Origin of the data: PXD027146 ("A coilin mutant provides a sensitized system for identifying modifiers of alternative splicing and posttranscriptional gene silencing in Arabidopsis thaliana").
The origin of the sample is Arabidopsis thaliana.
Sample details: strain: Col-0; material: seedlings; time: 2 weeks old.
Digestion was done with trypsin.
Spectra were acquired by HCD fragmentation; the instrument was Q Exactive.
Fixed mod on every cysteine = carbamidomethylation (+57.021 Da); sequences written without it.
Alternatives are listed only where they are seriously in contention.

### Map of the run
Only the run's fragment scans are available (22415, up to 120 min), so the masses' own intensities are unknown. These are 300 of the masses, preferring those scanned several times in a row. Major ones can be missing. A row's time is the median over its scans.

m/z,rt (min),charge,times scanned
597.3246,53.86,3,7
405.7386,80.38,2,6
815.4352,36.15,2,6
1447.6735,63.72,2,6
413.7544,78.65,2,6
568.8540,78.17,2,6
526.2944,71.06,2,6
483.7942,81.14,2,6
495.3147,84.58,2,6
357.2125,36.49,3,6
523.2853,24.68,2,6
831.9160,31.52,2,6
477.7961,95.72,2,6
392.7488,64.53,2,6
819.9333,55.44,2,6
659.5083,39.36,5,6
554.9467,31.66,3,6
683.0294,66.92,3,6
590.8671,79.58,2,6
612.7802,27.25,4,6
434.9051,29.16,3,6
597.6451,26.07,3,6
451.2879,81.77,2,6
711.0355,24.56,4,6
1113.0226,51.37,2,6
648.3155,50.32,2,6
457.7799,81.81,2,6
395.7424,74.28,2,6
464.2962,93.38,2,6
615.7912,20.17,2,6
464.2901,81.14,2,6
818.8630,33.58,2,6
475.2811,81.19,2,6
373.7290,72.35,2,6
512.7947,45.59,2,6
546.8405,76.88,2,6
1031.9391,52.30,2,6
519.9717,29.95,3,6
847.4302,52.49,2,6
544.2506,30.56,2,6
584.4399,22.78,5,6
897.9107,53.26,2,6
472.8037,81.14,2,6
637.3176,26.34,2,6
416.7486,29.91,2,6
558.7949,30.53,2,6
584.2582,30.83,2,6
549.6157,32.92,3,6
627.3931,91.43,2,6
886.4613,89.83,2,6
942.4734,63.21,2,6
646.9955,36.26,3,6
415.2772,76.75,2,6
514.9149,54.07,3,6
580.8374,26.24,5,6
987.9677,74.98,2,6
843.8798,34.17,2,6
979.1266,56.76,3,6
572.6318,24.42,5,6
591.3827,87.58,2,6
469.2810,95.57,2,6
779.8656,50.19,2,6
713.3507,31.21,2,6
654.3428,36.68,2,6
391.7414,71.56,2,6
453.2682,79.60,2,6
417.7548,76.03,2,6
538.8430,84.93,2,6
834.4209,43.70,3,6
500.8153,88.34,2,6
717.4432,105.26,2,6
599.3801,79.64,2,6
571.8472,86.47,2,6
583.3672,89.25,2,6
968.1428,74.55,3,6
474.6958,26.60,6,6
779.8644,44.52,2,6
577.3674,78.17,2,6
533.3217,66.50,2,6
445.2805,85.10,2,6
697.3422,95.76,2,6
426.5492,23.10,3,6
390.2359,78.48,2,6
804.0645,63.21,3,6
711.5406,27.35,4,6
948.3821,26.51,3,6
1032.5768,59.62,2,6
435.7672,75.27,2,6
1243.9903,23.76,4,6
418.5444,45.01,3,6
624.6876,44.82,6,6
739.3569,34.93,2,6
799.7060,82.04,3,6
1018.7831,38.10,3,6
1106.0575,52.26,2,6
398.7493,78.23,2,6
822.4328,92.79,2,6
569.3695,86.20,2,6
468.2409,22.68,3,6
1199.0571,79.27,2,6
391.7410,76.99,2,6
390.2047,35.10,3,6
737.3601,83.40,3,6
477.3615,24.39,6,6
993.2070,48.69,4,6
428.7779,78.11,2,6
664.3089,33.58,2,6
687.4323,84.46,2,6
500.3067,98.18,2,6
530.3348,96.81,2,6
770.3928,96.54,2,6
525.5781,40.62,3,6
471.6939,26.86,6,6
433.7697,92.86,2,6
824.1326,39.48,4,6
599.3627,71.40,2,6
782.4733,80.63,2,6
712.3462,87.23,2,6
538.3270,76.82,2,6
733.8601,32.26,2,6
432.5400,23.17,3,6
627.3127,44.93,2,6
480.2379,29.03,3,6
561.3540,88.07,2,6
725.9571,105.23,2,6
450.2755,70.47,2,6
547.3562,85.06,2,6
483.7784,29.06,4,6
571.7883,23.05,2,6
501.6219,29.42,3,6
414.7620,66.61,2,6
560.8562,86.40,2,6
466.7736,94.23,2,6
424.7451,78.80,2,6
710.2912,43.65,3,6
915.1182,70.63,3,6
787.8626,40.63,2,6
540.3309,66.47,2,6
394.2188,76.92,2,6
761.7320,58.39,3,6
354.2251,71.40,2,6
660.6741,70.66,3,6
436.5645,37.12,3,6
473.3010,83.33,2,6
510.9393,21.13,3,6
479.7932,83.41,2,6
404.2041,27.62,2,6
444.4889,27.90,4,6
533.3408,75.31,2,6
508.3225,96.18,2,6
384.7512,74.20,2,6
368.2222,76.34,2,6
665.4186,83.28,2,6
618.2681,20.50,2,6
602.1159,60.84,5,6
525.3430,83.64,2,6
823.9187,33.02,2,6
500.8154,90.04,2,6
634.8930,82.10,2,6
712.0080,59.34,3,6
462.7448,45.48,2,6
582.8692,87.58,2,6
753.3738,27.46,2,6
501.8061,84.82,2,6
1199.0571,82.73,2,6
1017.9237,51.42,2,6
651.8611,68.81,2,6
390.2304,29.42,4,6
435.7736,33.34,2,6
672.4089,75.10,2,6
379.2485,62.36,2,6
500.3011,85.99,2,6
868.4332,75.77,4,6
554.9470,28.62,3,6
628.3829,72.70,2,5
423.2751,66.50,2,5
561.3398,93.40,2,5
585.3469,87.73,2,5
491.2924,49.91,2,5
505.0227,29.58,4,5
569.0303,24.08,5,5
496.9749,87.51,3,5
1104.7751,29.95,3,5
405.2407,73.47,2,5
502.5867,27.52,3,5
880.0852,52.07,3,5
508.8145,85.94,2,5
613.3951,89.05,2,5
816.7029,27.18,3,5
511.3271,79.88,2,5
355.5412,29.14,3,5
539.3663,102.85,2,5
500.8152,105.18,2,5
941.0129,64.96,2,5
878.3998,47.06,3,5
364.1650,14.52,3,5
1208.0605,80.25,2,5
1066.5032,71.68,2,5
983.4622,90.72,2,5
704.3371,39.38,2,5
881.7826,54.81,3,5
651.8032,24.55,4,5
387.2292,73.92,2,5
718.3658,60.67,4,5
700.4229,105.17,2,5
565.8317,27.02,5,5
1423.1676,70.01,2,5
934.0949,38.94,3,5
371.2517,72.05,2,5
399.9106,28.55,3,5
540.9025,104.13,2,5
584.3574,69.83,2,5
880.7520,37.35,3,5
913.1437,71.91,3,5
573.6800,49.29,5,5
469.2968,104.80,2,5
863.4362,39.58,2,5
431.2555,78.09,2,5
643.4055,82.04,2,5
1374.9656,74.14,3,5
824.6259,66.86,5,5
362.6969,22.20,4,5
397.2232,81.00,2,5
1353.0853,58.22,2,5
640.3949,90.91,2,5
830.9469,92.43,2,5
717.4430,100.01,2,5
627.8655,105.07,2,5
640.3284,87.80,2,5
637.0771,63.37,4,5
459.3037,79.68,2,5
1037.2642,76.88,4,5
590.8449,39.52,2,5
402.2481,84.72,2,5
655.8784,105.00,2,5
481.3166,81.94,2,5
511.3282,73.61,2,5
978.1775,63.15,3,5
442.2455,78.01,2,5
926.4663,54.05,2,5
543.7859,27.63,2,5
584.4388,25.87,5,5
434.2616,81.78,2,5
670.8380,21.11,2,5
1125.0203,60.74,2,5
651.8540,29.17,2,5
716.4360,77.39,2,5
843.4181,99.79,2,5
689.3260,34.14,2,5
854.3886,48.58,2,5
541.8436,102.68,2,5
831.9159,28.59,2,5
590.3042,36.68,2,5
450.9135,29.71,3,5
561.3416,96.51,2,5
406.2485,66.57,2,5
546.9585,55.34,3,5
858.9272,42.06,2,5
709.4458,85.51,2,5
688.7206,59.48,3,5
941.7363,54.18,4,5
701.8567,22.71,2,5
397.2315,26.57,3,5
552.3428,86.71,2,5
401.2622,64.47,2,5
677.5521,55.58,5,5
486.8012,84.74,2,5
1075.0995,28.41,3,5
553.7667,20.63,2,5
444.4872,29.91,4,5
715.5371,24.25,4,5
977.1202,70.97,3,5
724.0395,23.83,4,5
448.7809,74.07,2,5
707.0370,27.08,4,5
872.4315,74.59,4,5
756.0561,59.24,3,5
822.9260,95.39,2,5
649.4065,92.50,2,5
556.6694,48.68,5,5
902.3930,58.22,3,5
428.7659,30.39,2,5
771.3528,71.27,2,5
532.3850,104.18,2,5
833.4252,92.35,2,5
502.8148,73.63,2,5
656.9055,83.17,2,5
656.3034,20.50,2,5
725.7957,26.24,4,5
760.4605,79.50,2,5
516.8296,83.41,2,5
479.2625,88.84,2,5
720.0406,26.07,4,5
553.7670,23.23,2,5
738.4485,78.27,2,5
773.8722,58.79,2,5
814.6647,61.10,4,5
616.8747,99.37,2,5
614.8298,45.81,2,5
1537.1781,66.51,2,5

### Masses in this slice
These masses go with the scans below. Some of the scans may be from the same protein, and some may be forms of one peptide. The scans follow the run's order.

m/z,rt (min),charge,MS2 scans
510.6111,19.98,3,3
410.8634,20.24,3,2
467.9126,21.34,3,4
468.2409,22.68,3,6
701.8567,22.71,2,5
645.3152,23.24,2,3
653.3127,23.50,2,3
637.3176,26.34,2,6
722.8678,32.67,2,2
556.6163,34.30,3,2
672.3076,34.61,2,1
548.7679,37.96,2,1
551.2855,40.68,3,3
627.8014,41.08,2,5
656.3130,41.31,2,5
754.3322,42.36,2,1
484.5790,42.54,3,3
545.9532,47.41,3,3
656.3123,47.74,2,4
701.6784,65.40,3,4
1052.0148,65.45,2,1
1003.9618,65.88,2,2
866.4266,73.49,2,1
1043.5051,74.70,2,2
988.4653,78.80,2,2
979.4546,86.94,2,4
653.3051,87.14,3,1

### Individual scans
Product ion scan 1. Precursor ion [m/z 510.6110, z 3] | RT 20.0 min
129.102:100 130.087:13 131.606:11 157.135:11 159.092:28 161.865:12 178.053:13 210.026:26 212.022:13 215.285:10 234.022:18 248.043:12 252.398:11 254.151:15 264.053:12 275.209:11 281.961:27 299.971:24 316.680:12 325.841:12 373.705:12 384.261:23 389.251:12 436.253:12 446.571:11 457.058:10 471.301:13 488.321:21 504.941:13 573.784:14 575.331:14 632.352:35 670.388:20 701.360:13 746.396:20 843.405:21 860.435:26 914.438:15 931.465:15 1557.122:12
Ions assigned: y1-H2O 129.102, y5 632.352, imm. W 159.092, y7 860.435, b4 384.261, y7-NH3 843.405, b7 670.388, y6 746.396, b3-NH3 254.151, y8 931.465, y8-NH3 914.438, y10 2+ 573.784, y4 575.331, y13 2+ 701.360, y1-NH3 130.087, precursor-NH3 3+ 504.941, y6 2+ 373.705, y5 2+ 316.680, y3 389.251, y2 275.209
Proposed sequence: KAALSQANNGWNKK (high)
Protein: Coilin (COIL, Q8RWK8)

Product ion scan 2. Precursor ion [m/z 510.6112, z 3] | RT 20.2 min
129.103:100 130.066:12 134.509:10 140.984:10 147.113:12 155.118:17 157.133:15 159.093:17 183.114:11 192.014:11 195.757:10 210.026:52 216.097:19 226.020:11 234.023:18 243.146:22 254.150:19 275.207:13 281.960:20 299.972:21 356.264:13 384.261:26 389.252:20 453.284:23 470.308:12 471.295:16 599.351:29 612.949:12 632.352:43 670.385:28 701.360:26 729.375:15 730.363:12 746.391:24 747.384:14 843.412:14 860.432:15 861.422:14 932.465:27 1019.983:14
Same precursor as scan 1 and at about the same time. Recurring here: that scan's b4, b7, y2, y3, y5, y6, y7 and y13 2+.
Ions assigned: y1-H2O 129.103, y5 632.352, b6 599.351, b7 670.385, y13 2+ 701.360, b4 384.261, y6 746.391, b5-H2O 453.284, int NK 243.146, y3 389.252, b3-NH3 254.150, int SQ 216.097, imm. W 159.093, b5 471.295, y7 860.432, y6-NH3 729.375, y7-NH3 843.412, y2 275.207, a4 356.264, y1 147.113, b2-NH3 183.114
Proposed sequence: KAALSQANNGWNKK (high)
Protein: Coilin (COIL, Q8RWK8)

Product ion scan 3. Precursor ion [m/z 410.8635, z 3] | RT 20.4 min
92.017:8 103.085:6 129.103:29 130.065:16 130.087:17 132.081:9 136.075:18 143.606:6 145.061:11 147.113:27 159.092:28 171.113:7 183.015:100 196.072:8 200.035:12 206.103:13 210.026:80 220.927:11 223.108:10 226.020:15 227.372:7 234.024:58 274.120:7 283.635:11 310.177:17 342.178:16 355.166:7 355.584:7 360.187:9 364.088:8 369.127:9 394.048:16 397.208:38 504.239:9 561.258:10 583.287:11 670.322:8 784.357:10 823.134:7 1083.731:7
Ions assigned: y3 397.208, y1-H2O 129.103, imm. W 159.092, y1 147.113, imm. Y 136.075, y2 310.177, y1-NH3 130.087, b4-H2O 342.178, y4 583.287, y4-NH3 2+ 283.635, y7 784.357, b7 561.258, b4 360.187, b6 504.239, y5 670.322, y6-H2O 2+ 355.166
Proposed sequence: KGSSSGGSWSYK (high)
Protein: Coilin (COIL, Q8RWK8)

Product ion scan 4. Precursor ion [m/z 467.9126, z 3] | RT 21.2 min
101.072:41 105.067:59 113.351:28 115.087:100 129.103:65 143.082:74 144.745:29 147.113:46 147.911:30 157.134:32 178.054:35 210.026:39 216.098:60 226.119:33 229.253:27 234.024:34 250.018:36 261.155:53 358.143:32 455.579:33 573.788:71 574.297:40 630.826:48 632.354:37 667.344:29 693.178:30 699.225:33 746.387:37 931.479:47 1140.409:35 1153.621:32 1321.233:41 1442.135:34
Compared with scan 1, this peptide measures about 128.10 Da lighter. The peaks in common include that scan's y5, y6, y8 and y10 2+. Moved by the same mass: scan 1's y2 to 147.113 (y1 here).
Ions assigned: a2 115.087, b2 143.082, y10 2+ 573.788, y1-H2O 129.103, y8 931.479, y1 147.113, imm. Q 101.072, y5 632.354, y6 746.387
Proposed sequence: AALSQANNGWNKK (high)
Protein: Coilin (COIL, Q8RWK8)

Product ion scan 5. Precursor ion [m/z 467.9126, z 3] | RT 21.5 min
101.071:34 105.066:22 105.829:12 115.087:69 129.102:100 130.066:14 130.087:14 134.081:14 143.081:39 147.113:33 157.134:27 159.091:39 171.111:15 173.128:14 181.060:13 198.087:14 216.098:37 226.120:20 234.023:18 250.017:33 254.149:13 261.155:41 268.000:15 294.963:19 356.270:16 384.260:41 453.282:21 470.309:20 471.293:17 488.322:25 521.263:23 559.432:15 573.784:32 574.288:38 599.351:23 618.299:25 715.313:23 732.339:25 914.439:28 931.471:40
Relative to scan 1, the neutral mass is about 128.10 Da lighter. Recurring here: scan 1's b4. Shifted by that mass: that scan's y2 to 147.113 (y1 here), y3 to 261.155 (y2 here), y6 to 618.299 (y5 here), y7 to 732.339 (y6 here).
Ions assigned: y1-H2O 129.102, b4 384.260, y2 261.155, imm. W 159.091, imm. Q 101.071, y1 147.113, y6 732.339, y5 618.299, y6-NH3 715.313, b6 599.351, b5-H2O 453.282, b5 471.293, y1-NH3 130.087, b3-NH3 254.149
Proposed sequence: KAALSQANNGWNK (high)
Protein: Coilin (COIL, Q8RWK8)

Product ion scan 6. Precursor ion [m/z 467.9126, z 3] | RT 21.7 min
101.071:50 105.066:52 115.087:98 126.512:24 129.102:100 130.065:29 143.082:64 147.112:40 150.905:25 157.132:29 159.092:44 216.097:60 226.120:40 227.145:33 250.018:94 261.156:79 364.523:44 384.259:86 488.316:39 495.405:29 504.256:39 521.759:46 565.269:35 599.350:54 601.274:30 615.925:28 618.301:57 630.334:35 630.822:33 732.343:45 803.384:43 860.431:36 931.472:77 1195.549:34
The same precursor as scan 5 and at about the same time. The peaks in common include that scan's b4, b6, y1, y2, y5 and y6.
Ions assigned: y1-H2O 129.102, b4 384.259, y2 261.156, y5 618.301, b6 599.350, imm. Q 101.071, y6 732.343, imm. W 159.092, y7 803.384, y1 147.112, y4 504.256, b5-H2O 2+ 227.145, y5-NH3 601.274
Proposed sequence: KAALSQANNGWNK (high)
Protein: Coilin (COIL, Q8RWK8)

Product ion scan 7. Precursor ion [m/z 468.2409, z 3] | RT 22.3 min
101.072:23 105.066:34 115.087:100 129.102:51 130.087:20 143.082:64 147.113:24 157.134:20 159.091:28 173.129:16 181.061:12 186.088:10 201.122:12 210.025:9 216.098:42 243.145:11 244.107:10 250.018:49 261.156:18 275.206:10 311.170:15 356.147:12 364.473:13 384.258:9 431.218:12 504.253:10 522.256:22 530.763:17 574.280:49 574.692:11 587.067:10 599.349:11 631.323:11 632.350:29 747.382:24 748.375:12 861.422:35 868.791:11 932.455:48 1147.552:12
Relative to scan 4, this peptide measures about 0.98 Da heavier. The peaks in common include that scan's b2, y1 and y5. Moved by the same mass, divided by the ion's charge: scan 4's y6 to 747.382, y8 to 932.455, y10 2+ to 574.280.
Ions assigned: a2 115.087, b2 143.082, y1-H2O 129.102, y10 2+ 574.280, y8 932.455, int SQ 216.098, y7 861.422, y5 632.350, imm. W 159.091, y1 147.113, y6 747.382, imm. Q 101.072, y9-NH3 2+ 522.256, y1-NH3 130.087, y9 2+ 530.763, int LS-CO 173.129, y7 2+ 431.218, y10 1147.552, int LS 201.122, int NK 243.145, y2 275.206, int GW 244.107, int AN 186.088
Proposed sequence: AALSQANN[Deamidated]GWNKK (high)
Protein: Coilin (COIL, Q8RWK8)

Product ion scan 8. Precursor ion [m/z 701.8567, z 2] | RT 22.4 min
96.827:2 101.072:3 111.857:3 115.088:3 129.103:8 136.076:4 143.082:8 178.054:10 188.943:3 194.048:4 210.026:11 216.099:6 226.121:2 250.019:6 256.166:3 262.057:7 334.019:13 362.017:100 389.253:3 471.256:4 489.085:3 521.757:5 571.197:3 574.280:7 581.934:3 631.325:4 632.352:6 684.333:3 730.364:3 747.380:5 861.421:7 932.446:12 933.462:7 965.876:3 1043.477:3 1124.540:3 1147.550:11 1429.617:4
The same neutral mass as scan 7, at another charge and at about the same time. The peaks in common include that scan's b2, y5, y6, y7, y10 and y10 2+.
Ions assigned: y10 1147.550, y1-H2O 129.103, b2 143.082, y7 861.421, y10 2+ 574.280, y5 632.352, y6 747.380, b5 471.256, b3 256.166, y3 389.253, a2 115.088, imm. Q 101.072
Proposed sequence: AALSQANN[Deamidated]GWNKK (high)
Protein: Coilin (COIL, Q8RWK8)

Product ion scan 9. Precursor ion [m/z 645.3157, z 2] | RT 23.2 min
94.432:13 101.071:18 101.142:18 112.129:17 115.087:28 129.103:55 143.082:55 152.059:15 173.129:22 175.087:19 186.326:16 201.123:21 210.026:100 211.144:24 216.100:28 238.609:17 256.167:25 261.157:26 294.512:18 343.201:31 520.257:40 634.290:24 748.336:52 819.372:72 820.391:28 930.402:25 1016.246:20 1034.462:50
Against scan 4, the neutral mass is about 112.10 Da lighter. Shared peaks include that scan's b2. Shifted by that mass: that scan's y5 to 520.257 (y4 here), y6 to 634.290 (y5 here), y8 to 819.372 (y7 here).
Ions assigned: y7 819.372, y1-H2O 129.103, b2 143.082, y6 748.336, y9 1034.462, y4 520.257, b4 343.201, a2 115.087, int SQ 216.100, y2 261.157, y8-NH3 930.402, b3 256.167, y5 634.290, int LS-CO 173.129, int LS 201.123, imm. Q 101.071
Proposed sequence: AALSQANNGW[Oxidation]NK (medium)
Protein: Coilin (COIL, Q8RWK8), if the peptide is right

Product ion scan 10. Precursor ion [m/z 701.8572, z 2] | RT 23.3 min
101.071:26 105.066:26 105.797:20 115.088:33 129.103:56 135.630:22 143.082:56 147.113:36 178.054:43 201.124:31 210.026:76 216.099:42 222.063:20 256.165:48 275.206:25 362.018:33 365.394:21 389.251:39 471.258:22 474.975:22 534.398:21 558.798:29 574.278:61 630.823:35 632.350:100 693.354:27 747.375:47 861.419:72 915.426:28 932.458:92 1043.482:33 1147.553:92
The same precursor as scan 8. Shared peaks include that scan's b3, b5, y3, y5, y6, y7, y10 and y10 2+.
Ions assigned: y5 632.350, y8 932.458, y10 1147.553, y7 861.419, y10 2+ 574.278, b2 143.082, y1-H2O 129.103, b3 256.165, y6 747.375, int SQ 216.099, y3 389.251, y1 147.113, y11 2+ 630.823, y9-NH3 1043.482, a2 115.088, int LS 201.124, y8-NH3 915.426, precursor-NH3 2+ 693.354, imm. Q 101.071, y2 275.206, b5 471.258
Proposed sequence: AALSQANN[Deamidated]GWNKK (high)
Protein: Coilin (COIL, Q8RWK8)

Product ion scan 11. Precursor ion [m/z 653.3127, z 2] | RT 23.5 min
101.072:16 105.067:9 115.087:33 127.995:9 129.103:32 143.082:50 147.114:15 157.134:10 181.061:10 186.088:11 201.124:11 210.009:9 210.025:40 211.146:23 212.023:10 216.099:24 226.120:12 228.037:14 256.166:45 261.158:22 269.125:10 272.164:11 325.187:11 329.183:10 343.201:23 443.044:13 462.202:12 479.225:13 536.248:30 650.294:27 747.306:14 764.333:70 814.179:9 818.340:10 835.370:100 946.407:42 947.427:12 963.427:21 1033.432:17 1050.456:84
Compared with scan 4, the neutral mass is about 96.11 Da lighter. Shared peaks include that scan's b2 and y1. Moved by the same mass: that scan's y5 to 536.248 (y4 here), y6 to 650.294 (y5 here), y8 to 835.370 (y7 here).
Ions assigned: y7 835.370, y9 1050.456, y6 764.333, b2 143.082, b3 256.166, y8-NH3 946.407, a2 115.087, y1-H2O 129.103, y4 536.248, y5 650.294, int SQ 216.099, b4 343.201, y2 261.158, y8 963.427, y9-NH3 1033.432, imm. Q 101.072, y1 147.114, y6-NH3 747.306, y3 479.225, y3-NH3 462.202, int AN 186.088, b4-H2O 325.187, int LS 201.124, y7-NH3 818.340, int LSQ 329.183
Proposed sequence: AALSQANNGW[Dioxidation]NK (fairly high)
Protein: Coilin (COIL, Q8RWK8)

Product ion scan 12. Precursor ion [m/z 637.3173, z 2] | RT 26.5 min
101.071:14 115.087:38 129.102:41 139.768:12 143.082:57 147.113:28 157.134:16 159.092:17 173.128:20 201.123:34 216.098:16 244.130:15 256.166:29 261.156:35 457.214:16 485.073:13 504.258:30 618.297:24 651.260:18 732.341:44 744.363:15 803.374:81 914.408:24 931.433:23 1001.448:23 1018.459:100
Compared with scan 11, this peptide measures about 31.99 Da lighter. Recurring here: scan 11's b2, b3, y1 and y2. Shifted by that mass: scan 11's y4 to 504.258, y5 to 618.297, y6 to 732.341, y7 to 803.374, y8 to 931.433.
Ions assigned: y9 1018.459, y7 803.374, b2 143.082, y6 732.341, y1-H2O 129.102, a2 115.087, y2 261.156, int LS 201.123, y4 504.258, b3 256.166, y1 147.113, y8-NH3 914.408, y5 618.297, y8 931.433, y9-NH3 1001.448, int LS-CO 173.128, imm. W 159.092, int SQ 216.098, y2-NH3 244.130, imm. Q 101.071
Proposed sequence: AALSQANNGWNK (high)
Protein: Coilin (COIL, Q8RWK8)

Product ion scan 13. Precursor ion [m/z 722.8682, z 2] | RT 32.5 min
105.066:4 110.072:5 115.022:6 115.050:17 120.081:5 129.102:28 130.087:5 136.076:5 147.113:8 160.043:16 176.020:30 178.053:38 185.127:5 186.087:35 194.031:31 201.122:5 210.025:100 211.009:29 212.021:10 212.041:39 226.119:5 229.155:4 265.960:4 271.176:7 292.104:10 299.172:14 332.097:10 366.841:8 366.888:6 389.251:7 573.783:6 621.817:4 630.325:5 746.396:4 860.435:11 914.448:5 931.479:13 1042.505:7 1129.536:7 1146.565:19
Against scan 4, the neutral mass is about 43.01 Da heavier. The peaks in common include that scan's y1, y6, y8 and y10 2+. Moved by the same mass: that scan's b2 to 186.087.
Ions assigned: b2 186.087, y1-H2O 129.102, y10 1146.565, b1 115.050, b3 299.172, y8 931.479, y7 860.435, y1 147.113, y9-NH3 1042.505, a3 271.176, y3 389.251, y10-NH3 1129.536, y10 2+ 573.783, y11 2+ 630.325, y1-NH3 130.087, y8-NH3 914.448, y11-NH3 2+ 621.817, y6 746.396
Proposed sequence: [Carbamyl]-AALSQANNGWNKK (fairly high)
Protein: Coilin (COIL, Q8RWK8)

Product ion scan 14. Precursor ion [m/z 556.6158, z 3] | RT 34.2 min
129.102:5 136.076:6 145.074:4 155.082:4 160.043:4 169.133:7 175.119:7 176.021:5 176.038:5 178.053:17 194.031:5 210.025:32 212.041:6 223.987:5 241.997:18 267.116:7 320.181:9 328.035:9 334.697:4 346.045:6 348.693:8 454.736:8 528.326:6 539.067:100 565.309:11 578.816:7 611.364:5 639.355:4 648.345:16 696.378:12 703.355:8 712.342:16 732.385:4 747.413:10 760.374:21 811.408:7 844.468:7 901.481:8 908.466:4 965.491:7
Ions assigned: b8 760.374, y5 712.342, y5-CH4SO 648.345, b8-CH4SO 696.378, y4 565.309, y6-CH4SO 747.413, y7 2+ 454.736, b7 703.355, y7-CH4SO 844.468, y1 175.119, y6 811.408, y8 965.491, imm. Y 136.076, y7 908.466, a8 732.385, b7-CH4SO 639.355
Proposed sequence: ALRGSAM[Oxidation]GPVM[Oxidation]NYLR (fairly high)
Protein: Coilin (COIL, Q8RWK8)

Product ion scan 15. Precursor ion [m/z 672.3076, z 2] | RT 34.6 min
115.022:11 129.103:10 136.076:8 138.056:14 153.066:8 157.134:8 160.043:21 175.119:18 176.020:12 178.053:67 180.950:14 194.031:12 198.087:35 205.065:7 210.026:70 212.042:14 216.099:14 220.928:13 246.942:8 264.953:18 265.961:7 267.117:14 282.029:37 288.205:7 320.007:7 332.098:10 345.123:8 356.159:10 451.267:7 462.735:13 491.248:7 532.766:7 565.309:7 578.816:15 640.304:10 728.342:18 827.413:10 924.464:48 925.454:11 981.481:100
Ions assigned: y8 981.481, y7 924.464, b3-H2O 198.087, y5 728.342, y1 175.119, b3 216.099, y7 2+ 462.735, y6 827.413, b5-CH4SO 356.159, imm. Y 136.076, b4-H2O 345.123, int M[Oxidation]G 205.065, y4 565.309, y3 451.267, y8 2+ 491.248, y2 288.205
Proposed sequence: GSAM[Oxidation]GPVM[Dioxidation]NYLR (fairly high)
Protein: Coilin (COIL, Q8RWK8)

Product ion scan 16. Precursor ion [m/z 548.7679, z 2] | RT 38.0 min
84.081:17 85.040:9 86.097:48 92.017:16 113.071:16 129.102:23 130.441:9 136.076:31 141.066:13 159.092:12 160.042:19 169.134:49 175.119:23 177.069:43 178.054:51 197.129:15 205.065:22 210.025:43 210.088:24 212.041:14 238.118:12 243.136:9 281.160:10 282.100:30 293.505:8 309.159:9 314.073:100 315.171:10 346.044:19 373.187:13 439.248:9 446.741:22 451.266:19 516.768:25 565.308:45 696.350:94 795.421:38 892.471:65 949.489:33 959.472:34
Compared with scan 15, the neutral mass is about 247.08 Da lighter. The peaks in common include that scan's y1, y3 and y4.
Ions assigned: y5 696.350, y7 892.471, int PV-CO 169.134, imm. L/I 86.097, y4 565.308, a2 177.069, y6 795.421, y8 949.489, imm. Y 136.076, precursor-CH4SO 2+ 516.768, y1 175.119, y7 2+ 446.741, b2 205.065, y3 451.266, int PV 197.129, b2-CH4SO 141.066, b3-CH4SO 238.118
Proposed sequence: M[Oxidation]GPVMNYLR (high)
Protein: Coilin (COIL, Q8RWK8)

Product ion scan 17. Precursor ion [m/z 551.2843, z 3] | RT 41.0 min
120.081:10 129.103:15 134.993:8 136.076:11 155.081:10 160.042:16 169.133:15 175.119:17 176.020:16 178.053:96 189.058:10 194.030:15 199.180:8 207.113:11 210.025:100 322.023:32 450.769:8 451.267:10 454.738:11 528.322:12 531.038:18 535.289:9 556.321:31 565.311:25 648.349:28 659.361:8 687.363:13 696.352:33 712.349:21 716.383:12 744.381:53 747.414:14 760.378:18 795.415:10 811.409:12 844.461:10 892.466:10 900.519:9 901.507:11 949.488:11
Against scan 14, the neutral mass is about 15.99 Da lighter. The peaks in common include that scan's y1, y4, y5, y6 and y7 2+. Shifted by that mass: that scan's b7 to 687.363, b8 to 744.381.
Ions assigned: b8 744.381, b6 556.321, y5-CH4SO 648.349, y4 565.311, y5 712.349, y1 175.119, y6-CH4SO 747.414, b7 687.363, y6 811.409, y7 2+ 454.738, imm. Y 136.076, y3 451.267
Proposed sequence: ALRGSAMGPVM[Oxidation]NYLR (medium) or ALRGSAM[Oxidation]GPVMNYLR (very low)
The peaks do not settle the modification site.
Protein: Coilin (COIL, Q8RWK8)

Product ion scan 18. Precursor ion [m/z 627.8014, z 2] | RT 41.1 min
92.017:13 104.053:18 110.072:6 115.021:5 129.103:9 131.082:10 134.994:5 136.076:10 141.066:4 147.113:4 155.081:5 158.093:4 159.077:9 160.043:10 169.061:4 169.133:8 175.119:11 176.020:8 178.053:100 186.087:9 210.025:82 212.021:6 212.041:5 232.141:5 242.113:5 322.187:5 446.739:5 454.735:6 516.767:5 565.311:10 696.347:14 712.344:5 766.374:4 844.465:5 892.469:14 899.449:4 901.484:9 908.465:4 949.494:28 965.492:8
Against scan 16, this peptide measures about 158.07 Da heavier. The peaks in common include scan 16's y1, y4, y5, y7, y7 2+ and y8.
Ions assigned: y8 949.494, imm. M 104.053, y7 892.469, y5 696.347, y1 175.119, imm. Y 136.076, y4 565.311, a2 131.082, b2 159.077, b3-CH4SO 242.113, y7 2+ 446.739, y1-NH3 158.093, b2-H2O 141.066
Proposed sequence: SAM[Oxidation]GPVMNYLR (high)
Protein: Coilin (COIL, Q8RWK8)

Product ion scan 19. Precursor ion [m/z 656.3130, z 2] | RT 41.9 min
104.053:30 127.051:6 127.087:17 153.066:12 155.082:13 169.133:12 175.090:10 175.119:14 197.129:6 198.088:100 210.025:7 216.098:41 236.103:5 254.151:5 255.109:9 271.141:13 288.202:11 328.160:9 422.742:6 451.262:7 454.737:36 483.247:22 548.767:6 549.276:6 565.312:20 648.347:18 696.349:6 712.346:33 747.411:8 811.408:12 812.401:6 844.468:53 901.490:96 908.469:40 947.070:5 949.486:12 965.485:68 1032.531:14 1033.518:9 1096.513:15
Against scan 15, the neutral mass is about 31.99 Da lighter. The peaks in common include that scan's b3, y1, y2, y3 and y4.
Ions assigned: b3-H2O 198.088, y8-CH4SO 901.490, y8 965.485, y7-CH4SO 844.468, b3 216.098, y7 908.469, y7 2+ 454.737, y5 712.346, imm. M 104.053, y8 2+ 483.247, y4 565.312, y5-CH4SO 648.347, int GP-CO 127.087, y9 1096.513, y9-CH4SO 1032.531, y1 175.119, int GP 155.082, int PV-CO 169.133, y6 811.408, y2 288.202, y6-CH4SO 747.411, y3 451.262, b2-H2O 127.051, y9 2+ 548.767, int PV 197.129, int GPV 254.151
Proposed sequence: GSAMGPVM[Oxidation]NYLR (high)
Protein: Coilin (COIL, Q8RWK8)

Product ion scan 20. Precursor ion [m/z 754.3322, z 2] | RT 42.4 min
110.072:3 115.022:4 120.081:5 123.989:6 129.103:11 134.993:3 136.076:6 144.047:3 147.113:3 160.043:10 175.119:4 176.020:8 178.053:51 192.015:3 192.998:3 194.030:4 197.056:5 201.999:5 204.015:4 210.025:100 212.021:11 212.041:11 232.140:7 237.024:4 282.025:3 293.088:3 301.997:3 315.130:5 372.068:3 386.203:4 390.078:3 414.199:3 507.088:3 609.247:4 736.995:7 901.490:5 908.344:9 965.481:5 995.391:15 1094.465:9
Ions assigned: y9 995.391, y10 1094.465, y2 232.140, b4 315.130, y1 175.119, y5 609.247, a5 386.203, b5 414.199
Proposed sequence: AGADVVSPSDMMDGR (high)
Protein: Delta-aminolevulinic acid dehydratase 1, chloroplastic (HEMB1, Q9SFH9)

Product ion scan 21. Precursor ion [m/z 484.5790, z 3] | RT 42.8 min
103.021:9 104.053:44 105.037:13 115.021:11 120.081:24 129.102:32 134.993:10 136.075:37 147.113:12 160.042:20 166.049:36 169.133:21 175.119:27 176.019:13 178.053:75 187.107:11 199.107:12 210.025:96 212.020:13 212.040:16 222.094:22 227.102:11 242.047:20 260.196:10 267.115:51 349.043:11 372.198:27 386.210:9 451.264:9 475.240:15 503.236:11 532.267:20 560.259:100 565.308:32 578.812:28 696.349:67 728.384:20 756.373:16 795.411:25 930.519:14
Compared with scan 19, this peptide measures about 140.10 Da heavier. Shared peaks include that scan's y1, y3 and y4.
Ions assigned: b6 560.259, y5 696.349, imm. M 104.053, imm. Y 136.075, y4 565.308, y1 175.119, b4 372.198, y6 795.411, a6 532.267, a8 728.384, b8 756.373, a5 475.240, b5 503.236, y3 451.264
Proposed sequence: RGSAMGPVMNYLR (high)
Protein: Coilin (COIL, Q8RWK8)

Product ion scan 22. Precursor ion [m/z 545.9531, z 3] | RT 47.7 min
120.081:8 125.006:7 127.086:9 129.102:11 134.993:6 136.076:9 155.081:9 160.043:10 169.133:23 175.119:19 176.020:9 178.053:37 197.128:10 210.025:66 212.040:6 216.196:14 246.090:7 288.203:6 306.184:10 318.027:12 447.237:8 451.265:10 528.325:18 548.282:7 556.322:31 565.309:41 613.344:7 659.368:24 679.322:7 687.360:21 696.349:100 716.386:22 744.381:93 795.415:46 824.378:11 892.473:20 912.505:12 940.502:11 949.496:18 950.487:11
Compared with scan 21, this peptide measures about 184.12 Da heavier. Recurring here: scan 21's y1, y3, y4, y5 and y6. Moved by the same mass: that scan's b4 to 556.322 (b6 here), b5 to 687.360 (b7 here), b6 to 744.381 (b8 here), b8 to 940.502 (b10 here).
Ions assigned: y5 696.349, b8 744.381, y6 795.415, y4 565.309, b6 556.322, a7 659.368, int PV-CO 169.133, a8 716.386, b7 687.360, y7 892.473, y1 175.119, a6 528.325, y8 949.496, a10 912.505, b10 940.502, y3 451.265, int PV 197.128, int GP 155.081, imm. Y 136.076, int GP-CO 127.086, int MN 246.090, y4-NH3 548.282, y5-NH3 679.322, y2 288.203
Proposed sequence: ALRGSAMGPVMNYLR (high)
Protein: Coilin (COIL, Q8RWK8)

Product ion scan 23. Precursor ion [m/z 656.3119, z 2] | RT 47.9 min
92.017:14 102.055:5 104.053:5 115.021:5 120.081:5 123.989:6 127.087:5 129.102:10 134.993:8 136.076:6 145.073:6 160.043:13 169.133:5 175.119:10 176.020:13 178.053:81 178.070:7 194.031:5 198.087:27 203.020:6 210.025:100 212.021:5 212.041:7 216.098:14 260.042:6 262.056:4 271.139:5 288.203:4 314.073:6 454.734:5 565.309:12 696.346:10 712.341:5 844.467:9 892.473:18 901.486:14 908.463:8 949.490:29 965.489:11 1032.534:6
Same precursor as scan 19, but 6 min later. A modification may sit on another residue here, which would move the fragments between the two sites. Shared peaks include that scan's b3, y1, y2 and y4.
Ions assigned: y8 949.490, b3-H2O 198.087, y7 892.473, b3 216.098, y4 565.309, y1 175.119, y5 696.346, y9-CH4SO 1032.534, imm. Y 136.076, imm. M 104.053, y2 288.203
Proposed sequence: GSAM[Oxidation]GPVMNYLR (low) or GSAMGPVM[Oxidation]NYLR (low)
The peaks do not settle the modification site.
Protein: Coilin (COIL, Q8RWK8)

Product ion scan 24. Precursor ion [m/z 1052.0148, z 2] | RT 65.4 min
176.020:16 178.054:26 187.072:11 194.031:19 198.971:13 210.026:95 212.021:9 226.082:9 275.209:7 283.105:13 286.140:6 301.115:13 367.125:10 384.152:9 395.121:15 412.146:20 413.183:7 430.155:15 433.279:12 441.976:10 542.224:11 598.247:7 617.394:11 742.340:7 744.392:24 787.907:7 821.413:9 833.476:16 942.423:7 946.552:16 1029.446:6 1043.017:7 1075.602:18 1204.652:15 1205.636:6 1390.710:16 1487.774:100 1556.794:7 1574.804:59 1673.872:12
Ions assigned: y13 1487.774, y14 1574.804, y13 2+ 744.392, b4-H2O 412.146, y10 1075.602, y9 946.552, y8 833.476, y12 1390.710, y11 1204.652, b4 430.155, b3 301.115, b3-H2O 283.105, y15 1673.872, y4 433.279, y6 617.394, int GE 187.072, int PWEE 542.224, b2-H2O 226.082, y14 2+ 787.907, precursor-H2O 2+ 1043.017, int PWE 413.183, b6-H2O 598.247, y2 275.209, y14-H2O 1556.794, int PWEELS 742.340, int GEV 286.140
Proposed sequence: ENGEVSPWEELSEALSAKK (high)
Protein: Coilin (COIL, Q8RWK8)

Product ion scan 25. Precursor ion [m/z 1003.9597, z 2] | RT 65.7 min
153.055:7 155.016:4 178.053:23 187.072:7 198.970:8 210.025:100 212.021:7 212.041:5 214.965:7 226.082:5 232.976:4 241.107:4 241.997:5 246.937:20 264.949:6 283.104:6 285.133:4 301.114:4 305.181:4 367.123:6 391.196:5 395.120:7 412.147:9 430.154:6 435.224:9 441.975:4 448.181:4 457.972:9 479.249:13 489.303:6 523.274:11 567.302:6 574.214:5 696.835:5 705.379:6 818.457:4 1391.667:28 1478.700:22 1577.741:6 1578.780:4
Ions assigned: y12 1391.667, y13 1478.700, b4-H2O 412.147, y5 489.303, b4 430.154, b3-H2O 283.104, y7 705.379, b2-H2O 226.082, int PW[Dioxidation]EE 574.214, y3 305.181, b3 301.114, y8 818.457
Proposed sequence: ENGEVSPW[Dioxidation]EELSEALSAK (very low)
Protein: Coilin (COIL, Q8RWK8), if the peptide is right

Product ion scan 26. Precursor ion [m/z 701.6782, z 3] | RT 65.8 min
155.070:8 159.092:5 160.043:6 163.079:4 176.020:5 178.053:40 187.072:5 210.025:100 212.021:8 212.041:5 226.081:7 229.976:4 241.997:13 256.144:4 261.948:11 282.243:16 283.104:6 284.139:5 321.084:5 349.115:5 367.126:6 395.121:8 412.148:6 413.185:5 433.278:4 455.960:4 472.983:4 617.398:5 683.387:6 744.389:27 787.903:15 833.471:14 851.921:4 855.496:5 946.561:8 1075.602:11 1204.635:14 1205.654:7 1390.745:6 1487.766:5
The same neutral mass as scan 24, in a different charge state and at about the same time. Shared peaks include scan 24's y6, y8, y9, y10, y11, y13, y13 2+ and y14 2+.
Ions assigned: y13 2+ 744.389, y14 2+ 787.903, y11 1204.635, y8 833.471, y10 1075.602, y9 946.561, b2-H2O 226.081, b3-H2O 283.104, y12 1390.745, b4-H2O 412.148, y6 617.398, y13 1487.766, imm. W 159.092, int PWE 413.185, y4 433.278
Proposed sequence: ENGEVSPWEELSEALSAKK (high)
Protein: Coilin (COIL, Q8RWK8)

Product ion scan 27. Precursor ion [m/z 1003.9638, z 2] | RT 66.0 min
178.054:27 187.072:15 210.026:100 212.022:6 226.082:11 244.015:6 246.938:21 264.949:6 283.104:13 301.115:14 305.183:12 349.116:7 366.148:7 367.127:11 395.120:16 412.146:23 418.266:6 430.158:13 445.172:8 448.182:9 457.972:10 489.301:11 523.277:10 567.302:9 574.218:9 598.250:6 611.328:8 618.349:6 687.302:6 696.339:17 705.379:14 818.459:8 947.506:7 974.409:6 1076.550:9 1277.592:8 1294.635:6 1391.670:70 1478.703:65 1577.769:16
Compared with scan 24, this peptide measures about 96.10 Da lighter. The peaks in common include scan 24's b3 and b4. Moved by the same mass, divided by the ion's charge: that scan's y13 to 1391.670 (y12 here), y13 2+ to 696.339 (y12 2+ here), y14 to 1478.703 (y13 here), y15 to 1577.769 (y14 here).
Ions assigned: y12 1391.670, y13 1478.703, b4-H2O 412.146, y12 2+ 696.339, y14 1577.769, int GE 187.072, b3 301.115, y7 705.379, b4 430.158, b3-H2O 283.104, y3 305.183, b2-H2O 226.082, y5 489.301, y10 1076.550, int PW[Dioxidation]EE 574.218, y8 818.459, int PW[Dioxidation]E 445.172, y11-NH3 1277.592, y9 947.506, y4 418.266, y6 618.349, int PW[Dioxidation]EEL 687.302, b6-H2O 598.250
Proposed sequence: ENGEVSPW[Dioxidation]EELSEALSAK (fairly high)
Protein: Coilin (COIL, Q8RWK8)

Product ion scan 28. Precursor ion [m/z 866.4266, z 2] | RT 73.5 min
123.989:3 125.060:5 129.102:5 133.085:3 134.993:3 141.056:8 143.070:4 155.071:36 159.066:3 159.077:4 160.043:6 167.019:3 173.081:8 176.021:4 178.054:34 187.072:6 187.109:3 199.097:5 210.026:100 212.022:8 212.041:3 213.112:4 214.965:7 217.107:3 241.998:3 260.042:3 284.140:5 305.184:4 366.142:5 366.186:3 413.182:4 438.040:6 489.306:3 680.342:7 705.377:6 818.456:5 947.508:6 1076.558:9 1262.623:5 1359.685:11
Compared with scan 27, the neutral mass is about 275.07 Da lighter. Shared peaks include scan 27's y3, y5, y7, y8, y9 and y10.
Ions assigned: y12 1359.685, y10 1076.558, y12 2+ 680.342, b2 187.072, y7 705.377, y9 947.508, y11 1262.623, y1-H2O 129.102, y8 818.456, a2 159.077, y3 305.184, y5 489.306
Proposed sequence: GEVSPWEELSEALSAK (high)
Protein: Coilin (COIL, Q8RWK8)

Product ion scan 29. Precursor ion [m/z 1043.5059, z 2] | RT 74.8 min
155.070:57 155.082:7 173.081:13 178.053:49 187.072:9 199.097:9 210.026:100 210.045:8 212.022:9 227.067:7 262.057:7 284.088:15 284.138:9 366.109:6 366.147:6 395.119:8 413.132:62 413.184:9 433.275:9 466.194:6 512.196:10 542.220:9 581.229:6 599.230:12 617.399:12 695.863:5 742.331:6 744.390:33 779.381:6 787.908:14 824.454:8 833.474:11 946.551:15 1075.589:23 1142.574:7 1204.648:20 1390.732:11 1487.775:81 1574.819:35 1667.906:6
Against scan 26, this peptide measures about 17.02 Da lighter. The peaks in common include that scan's y8, y9, y10, y11, y12, y13, y13 2+ and y14 2+.
Ions assigned: y13 1487.775, b4 413.132, y14 1574.819, y13 2+ 744.390, y10 1075.589, y11 1204.648, b3 284.088, y9 946.551, y14 2+ 787.908, b6 599.230, y6 617.399, y12 1390.732, y8 833.474, b5 512.196, y4 433.275, int GE 187.072, int PWE 413.184, int PW 284.138, b4-H2O 395.119, b2 227.067, y14-NH3 2+ 779.381, b6-H2O 581.229, y12 2+ 695.863
Proposed sequence: EN[Ammonia-loss]GEVSPWEELSEALSAKK (medium)
Protein: Coilin (COIL, Q8RWK8), if the peptide is right

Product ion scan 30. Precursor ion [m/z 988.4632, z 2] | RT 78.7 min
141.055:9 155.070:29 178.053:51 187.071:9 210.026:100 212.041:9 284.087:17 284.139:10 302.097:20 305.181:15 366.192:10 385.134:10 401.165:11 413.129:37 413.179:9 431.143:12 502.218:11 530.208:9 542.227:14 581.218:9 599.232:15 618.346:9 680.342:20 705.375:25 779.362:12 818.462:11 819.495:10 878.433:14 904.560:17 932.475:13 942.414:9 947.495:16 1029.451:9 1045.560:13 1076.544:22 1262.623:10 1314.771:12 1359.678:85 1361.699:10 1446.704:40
Against scan 27, the neutral mass is about 31.00 Da lighter. The peaks in common include that scan's y3, y6, y7, y8, y9 and y10.
Ions assigned: y12 1359.678, y13 1446.704, b4-H2O 413.129, y7 705.375, y10 1076.544, y12 2+ 680.342, b3 302.097, b3-H2O 284.087, y9 947.495, b6-H2O 599.232, y3 305.181, int PWEE 542.227, b4 431.143, y8 818.462, int N[Deamidated]GEV 401.165, int PW 284.139, y11 1262.623, b5 530.208, int PWE 413.179, int GE 187.071, y6 618.346
Proposed sequence: EN[Deamidated]GEVSPWEELSEALSAK (fairly high)
Protein: Coilin (COIL, Q8RWK8)

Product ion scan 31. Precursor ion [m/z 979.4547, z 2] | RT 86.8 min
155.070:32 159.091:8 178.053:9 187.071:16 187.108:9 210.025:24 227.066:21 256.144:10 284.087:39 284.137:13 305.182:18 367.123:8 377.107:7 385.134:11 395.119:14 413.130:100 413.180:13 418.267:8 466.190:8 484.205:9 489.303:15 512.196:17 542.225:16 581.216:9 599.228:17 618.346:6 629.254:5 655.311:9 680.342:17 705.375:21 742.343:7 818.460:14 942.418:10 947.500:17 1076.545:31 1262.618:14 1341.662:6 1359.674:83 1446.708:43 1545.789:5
Against scan 30, the neutral mass is about 18.02 Da lighter. Shared peaks include scan 30's y7, y8, y9, y10, y11, y12, y12 2+ and y13. Moved by the same mass: that scan's b3 to 284.087, b4 to 413.130, b5 to 512.196.
Ions assigned: b4 413.130, y12 1359.674, y13 1446.708, b3 284.087, y10 1076.545, y7 705.375, b2 227.066, y3 305.182, b5 512.196, y9 947.500, b6 599.228, y12 2+ 680.342, int PWEE 542.225, int GE 187.071, y5 489.303, y11 1262.618, b4-H2O 395.119, y8 818.460, int PW 284.137, int PWE 413.180, a4 385.134, int PW-CO 256.144, b6-H2O 581.216, int VS 187.108, a5 484.205, int PWEEL 655.311, imm. W 159.091, y4 418.267, int PWEELS 742.343, y12-H2O 1341.662, y6 618.346, y14 1545.789
Proposed sequence: EN[Ammonia-loss]GEVSPWEELSEALSAK (medium)
Protein: Coilin (COIL, Q8RWK8), if the peptide is right

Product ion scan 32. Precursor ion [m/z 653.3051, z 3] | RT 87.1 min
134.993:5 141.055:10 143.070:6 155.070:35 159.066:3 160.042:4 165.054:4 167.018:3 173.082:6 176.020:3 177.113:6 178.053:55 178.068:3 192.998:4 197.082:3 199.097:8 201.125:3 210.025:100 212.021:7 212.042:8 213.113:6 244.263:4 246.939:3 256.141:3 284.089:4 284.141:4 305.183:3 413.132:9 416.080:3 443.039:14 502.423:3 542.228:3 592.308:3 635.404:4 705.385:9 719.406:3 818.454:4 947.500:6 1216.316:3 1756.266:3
Ions assigned: y7 705.385, b4 413.132, y9 947.500, b3 284.089, y8 818.454, y3 305.183, y2-NH3 201.125
Proposed sequence: EN[Ammonia-loss]GEVSPWEELSEALSAK (low)
Protein: Coilin (COIL, Q8RWK8), if the peptide is right

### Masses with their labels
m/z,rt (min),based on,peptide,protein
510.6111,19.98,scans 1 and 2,KAALSQANNGWNKK,COIL
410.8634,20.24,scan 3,KGSSSGGSWSYK,COIL
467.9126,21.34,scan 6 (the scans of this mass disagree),KAALSQANNGWNK,COIL
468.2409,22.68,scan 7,AALSQANN[Deamidated]GWNKK,COIL
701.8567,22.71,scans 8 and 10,AALSQANN[Deamidated]GWNKK,COIL
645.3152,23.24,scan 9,AALSQANNGW[Oxidation]NK (uncertain),"COIL, if the peptide is right"
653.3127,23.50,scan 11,AALSQANNGW[Dioxidation]NK,COIL
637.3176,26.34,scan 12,AALSQANNGWNK,COIL
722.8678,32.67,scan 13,[Carbamyl]-AALSQANNGWNKK,COIL
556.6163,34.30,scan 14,ALRGSAM[Oxidation]GPVM[Oxidation]NYLR,COIL
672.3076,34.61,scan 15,GSAM[Oxidation]GPVM[Dioxidation]NYLR,COIL
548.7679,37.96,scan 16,M[Oxidation]GPVMNYLR,COIL
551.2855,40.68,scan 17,ALRGSAMGPVM[Oxidation]NYLR (site uncertain),COIL
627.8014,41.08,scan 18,SAM[Oxidation]GPVMNYLR,COIL
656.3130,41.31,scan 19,GSAMGPVM[Oxidation]NYLR,COIL
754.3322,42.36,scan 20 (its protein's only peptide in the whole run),AGADVVSPSDMMDGR,HEMB1 (rests on one peptide)
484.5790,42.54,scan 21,RGSAMGPVMNYLR,COIL
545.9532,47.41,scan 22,ALRGSAMGPVMNYLR,COIL
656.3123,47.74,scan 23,GSAM[Oxidation]GPVMNYLR (site uncertain),COIL
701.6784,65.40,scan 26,ENGEVSPWEELSEALSAKK,COIL
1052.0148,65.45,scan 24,ENGEVSPWEELSEALSAKK,COIL
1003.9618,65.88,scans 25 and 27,ENGEVSPW[Dioxidation]EELSEALSAK,COIL
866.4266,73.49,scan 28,GEVSPWEELSEALSAK,COIL
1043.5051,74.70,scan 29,EN[Ammonia-loss]GEVSPWEELSEALSAKK (uncertain),"COIL, if the peptide is right"
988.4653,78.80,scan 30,EN[Deamidated]GEVSPWEELSEALSAK,COIL
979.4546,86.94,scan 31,EN[Ammonia-loss]GEVSPWEELSEALSAK (uncertain),"COIL, if the peptide is right"
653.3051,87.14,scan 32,EN[Ammonia-loss]GEVSPWEELSEALSAK (only a guess),"COIL, if the peptide is right"

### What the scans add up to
- Scans 1, 2, 3, 4, 5, 6, 7, 8, 10, 11, 12, 13, 14, 15, 16, 17, 18, 19, 21, 22, 23, 24, 26, 27, 28 and 30: 13 peptides of Coilin (COIL, Q8RWK8). These scans cover residues 546-603 of its 608 residues. Scans 9, 25, 29, 31 and 32 may belong here too.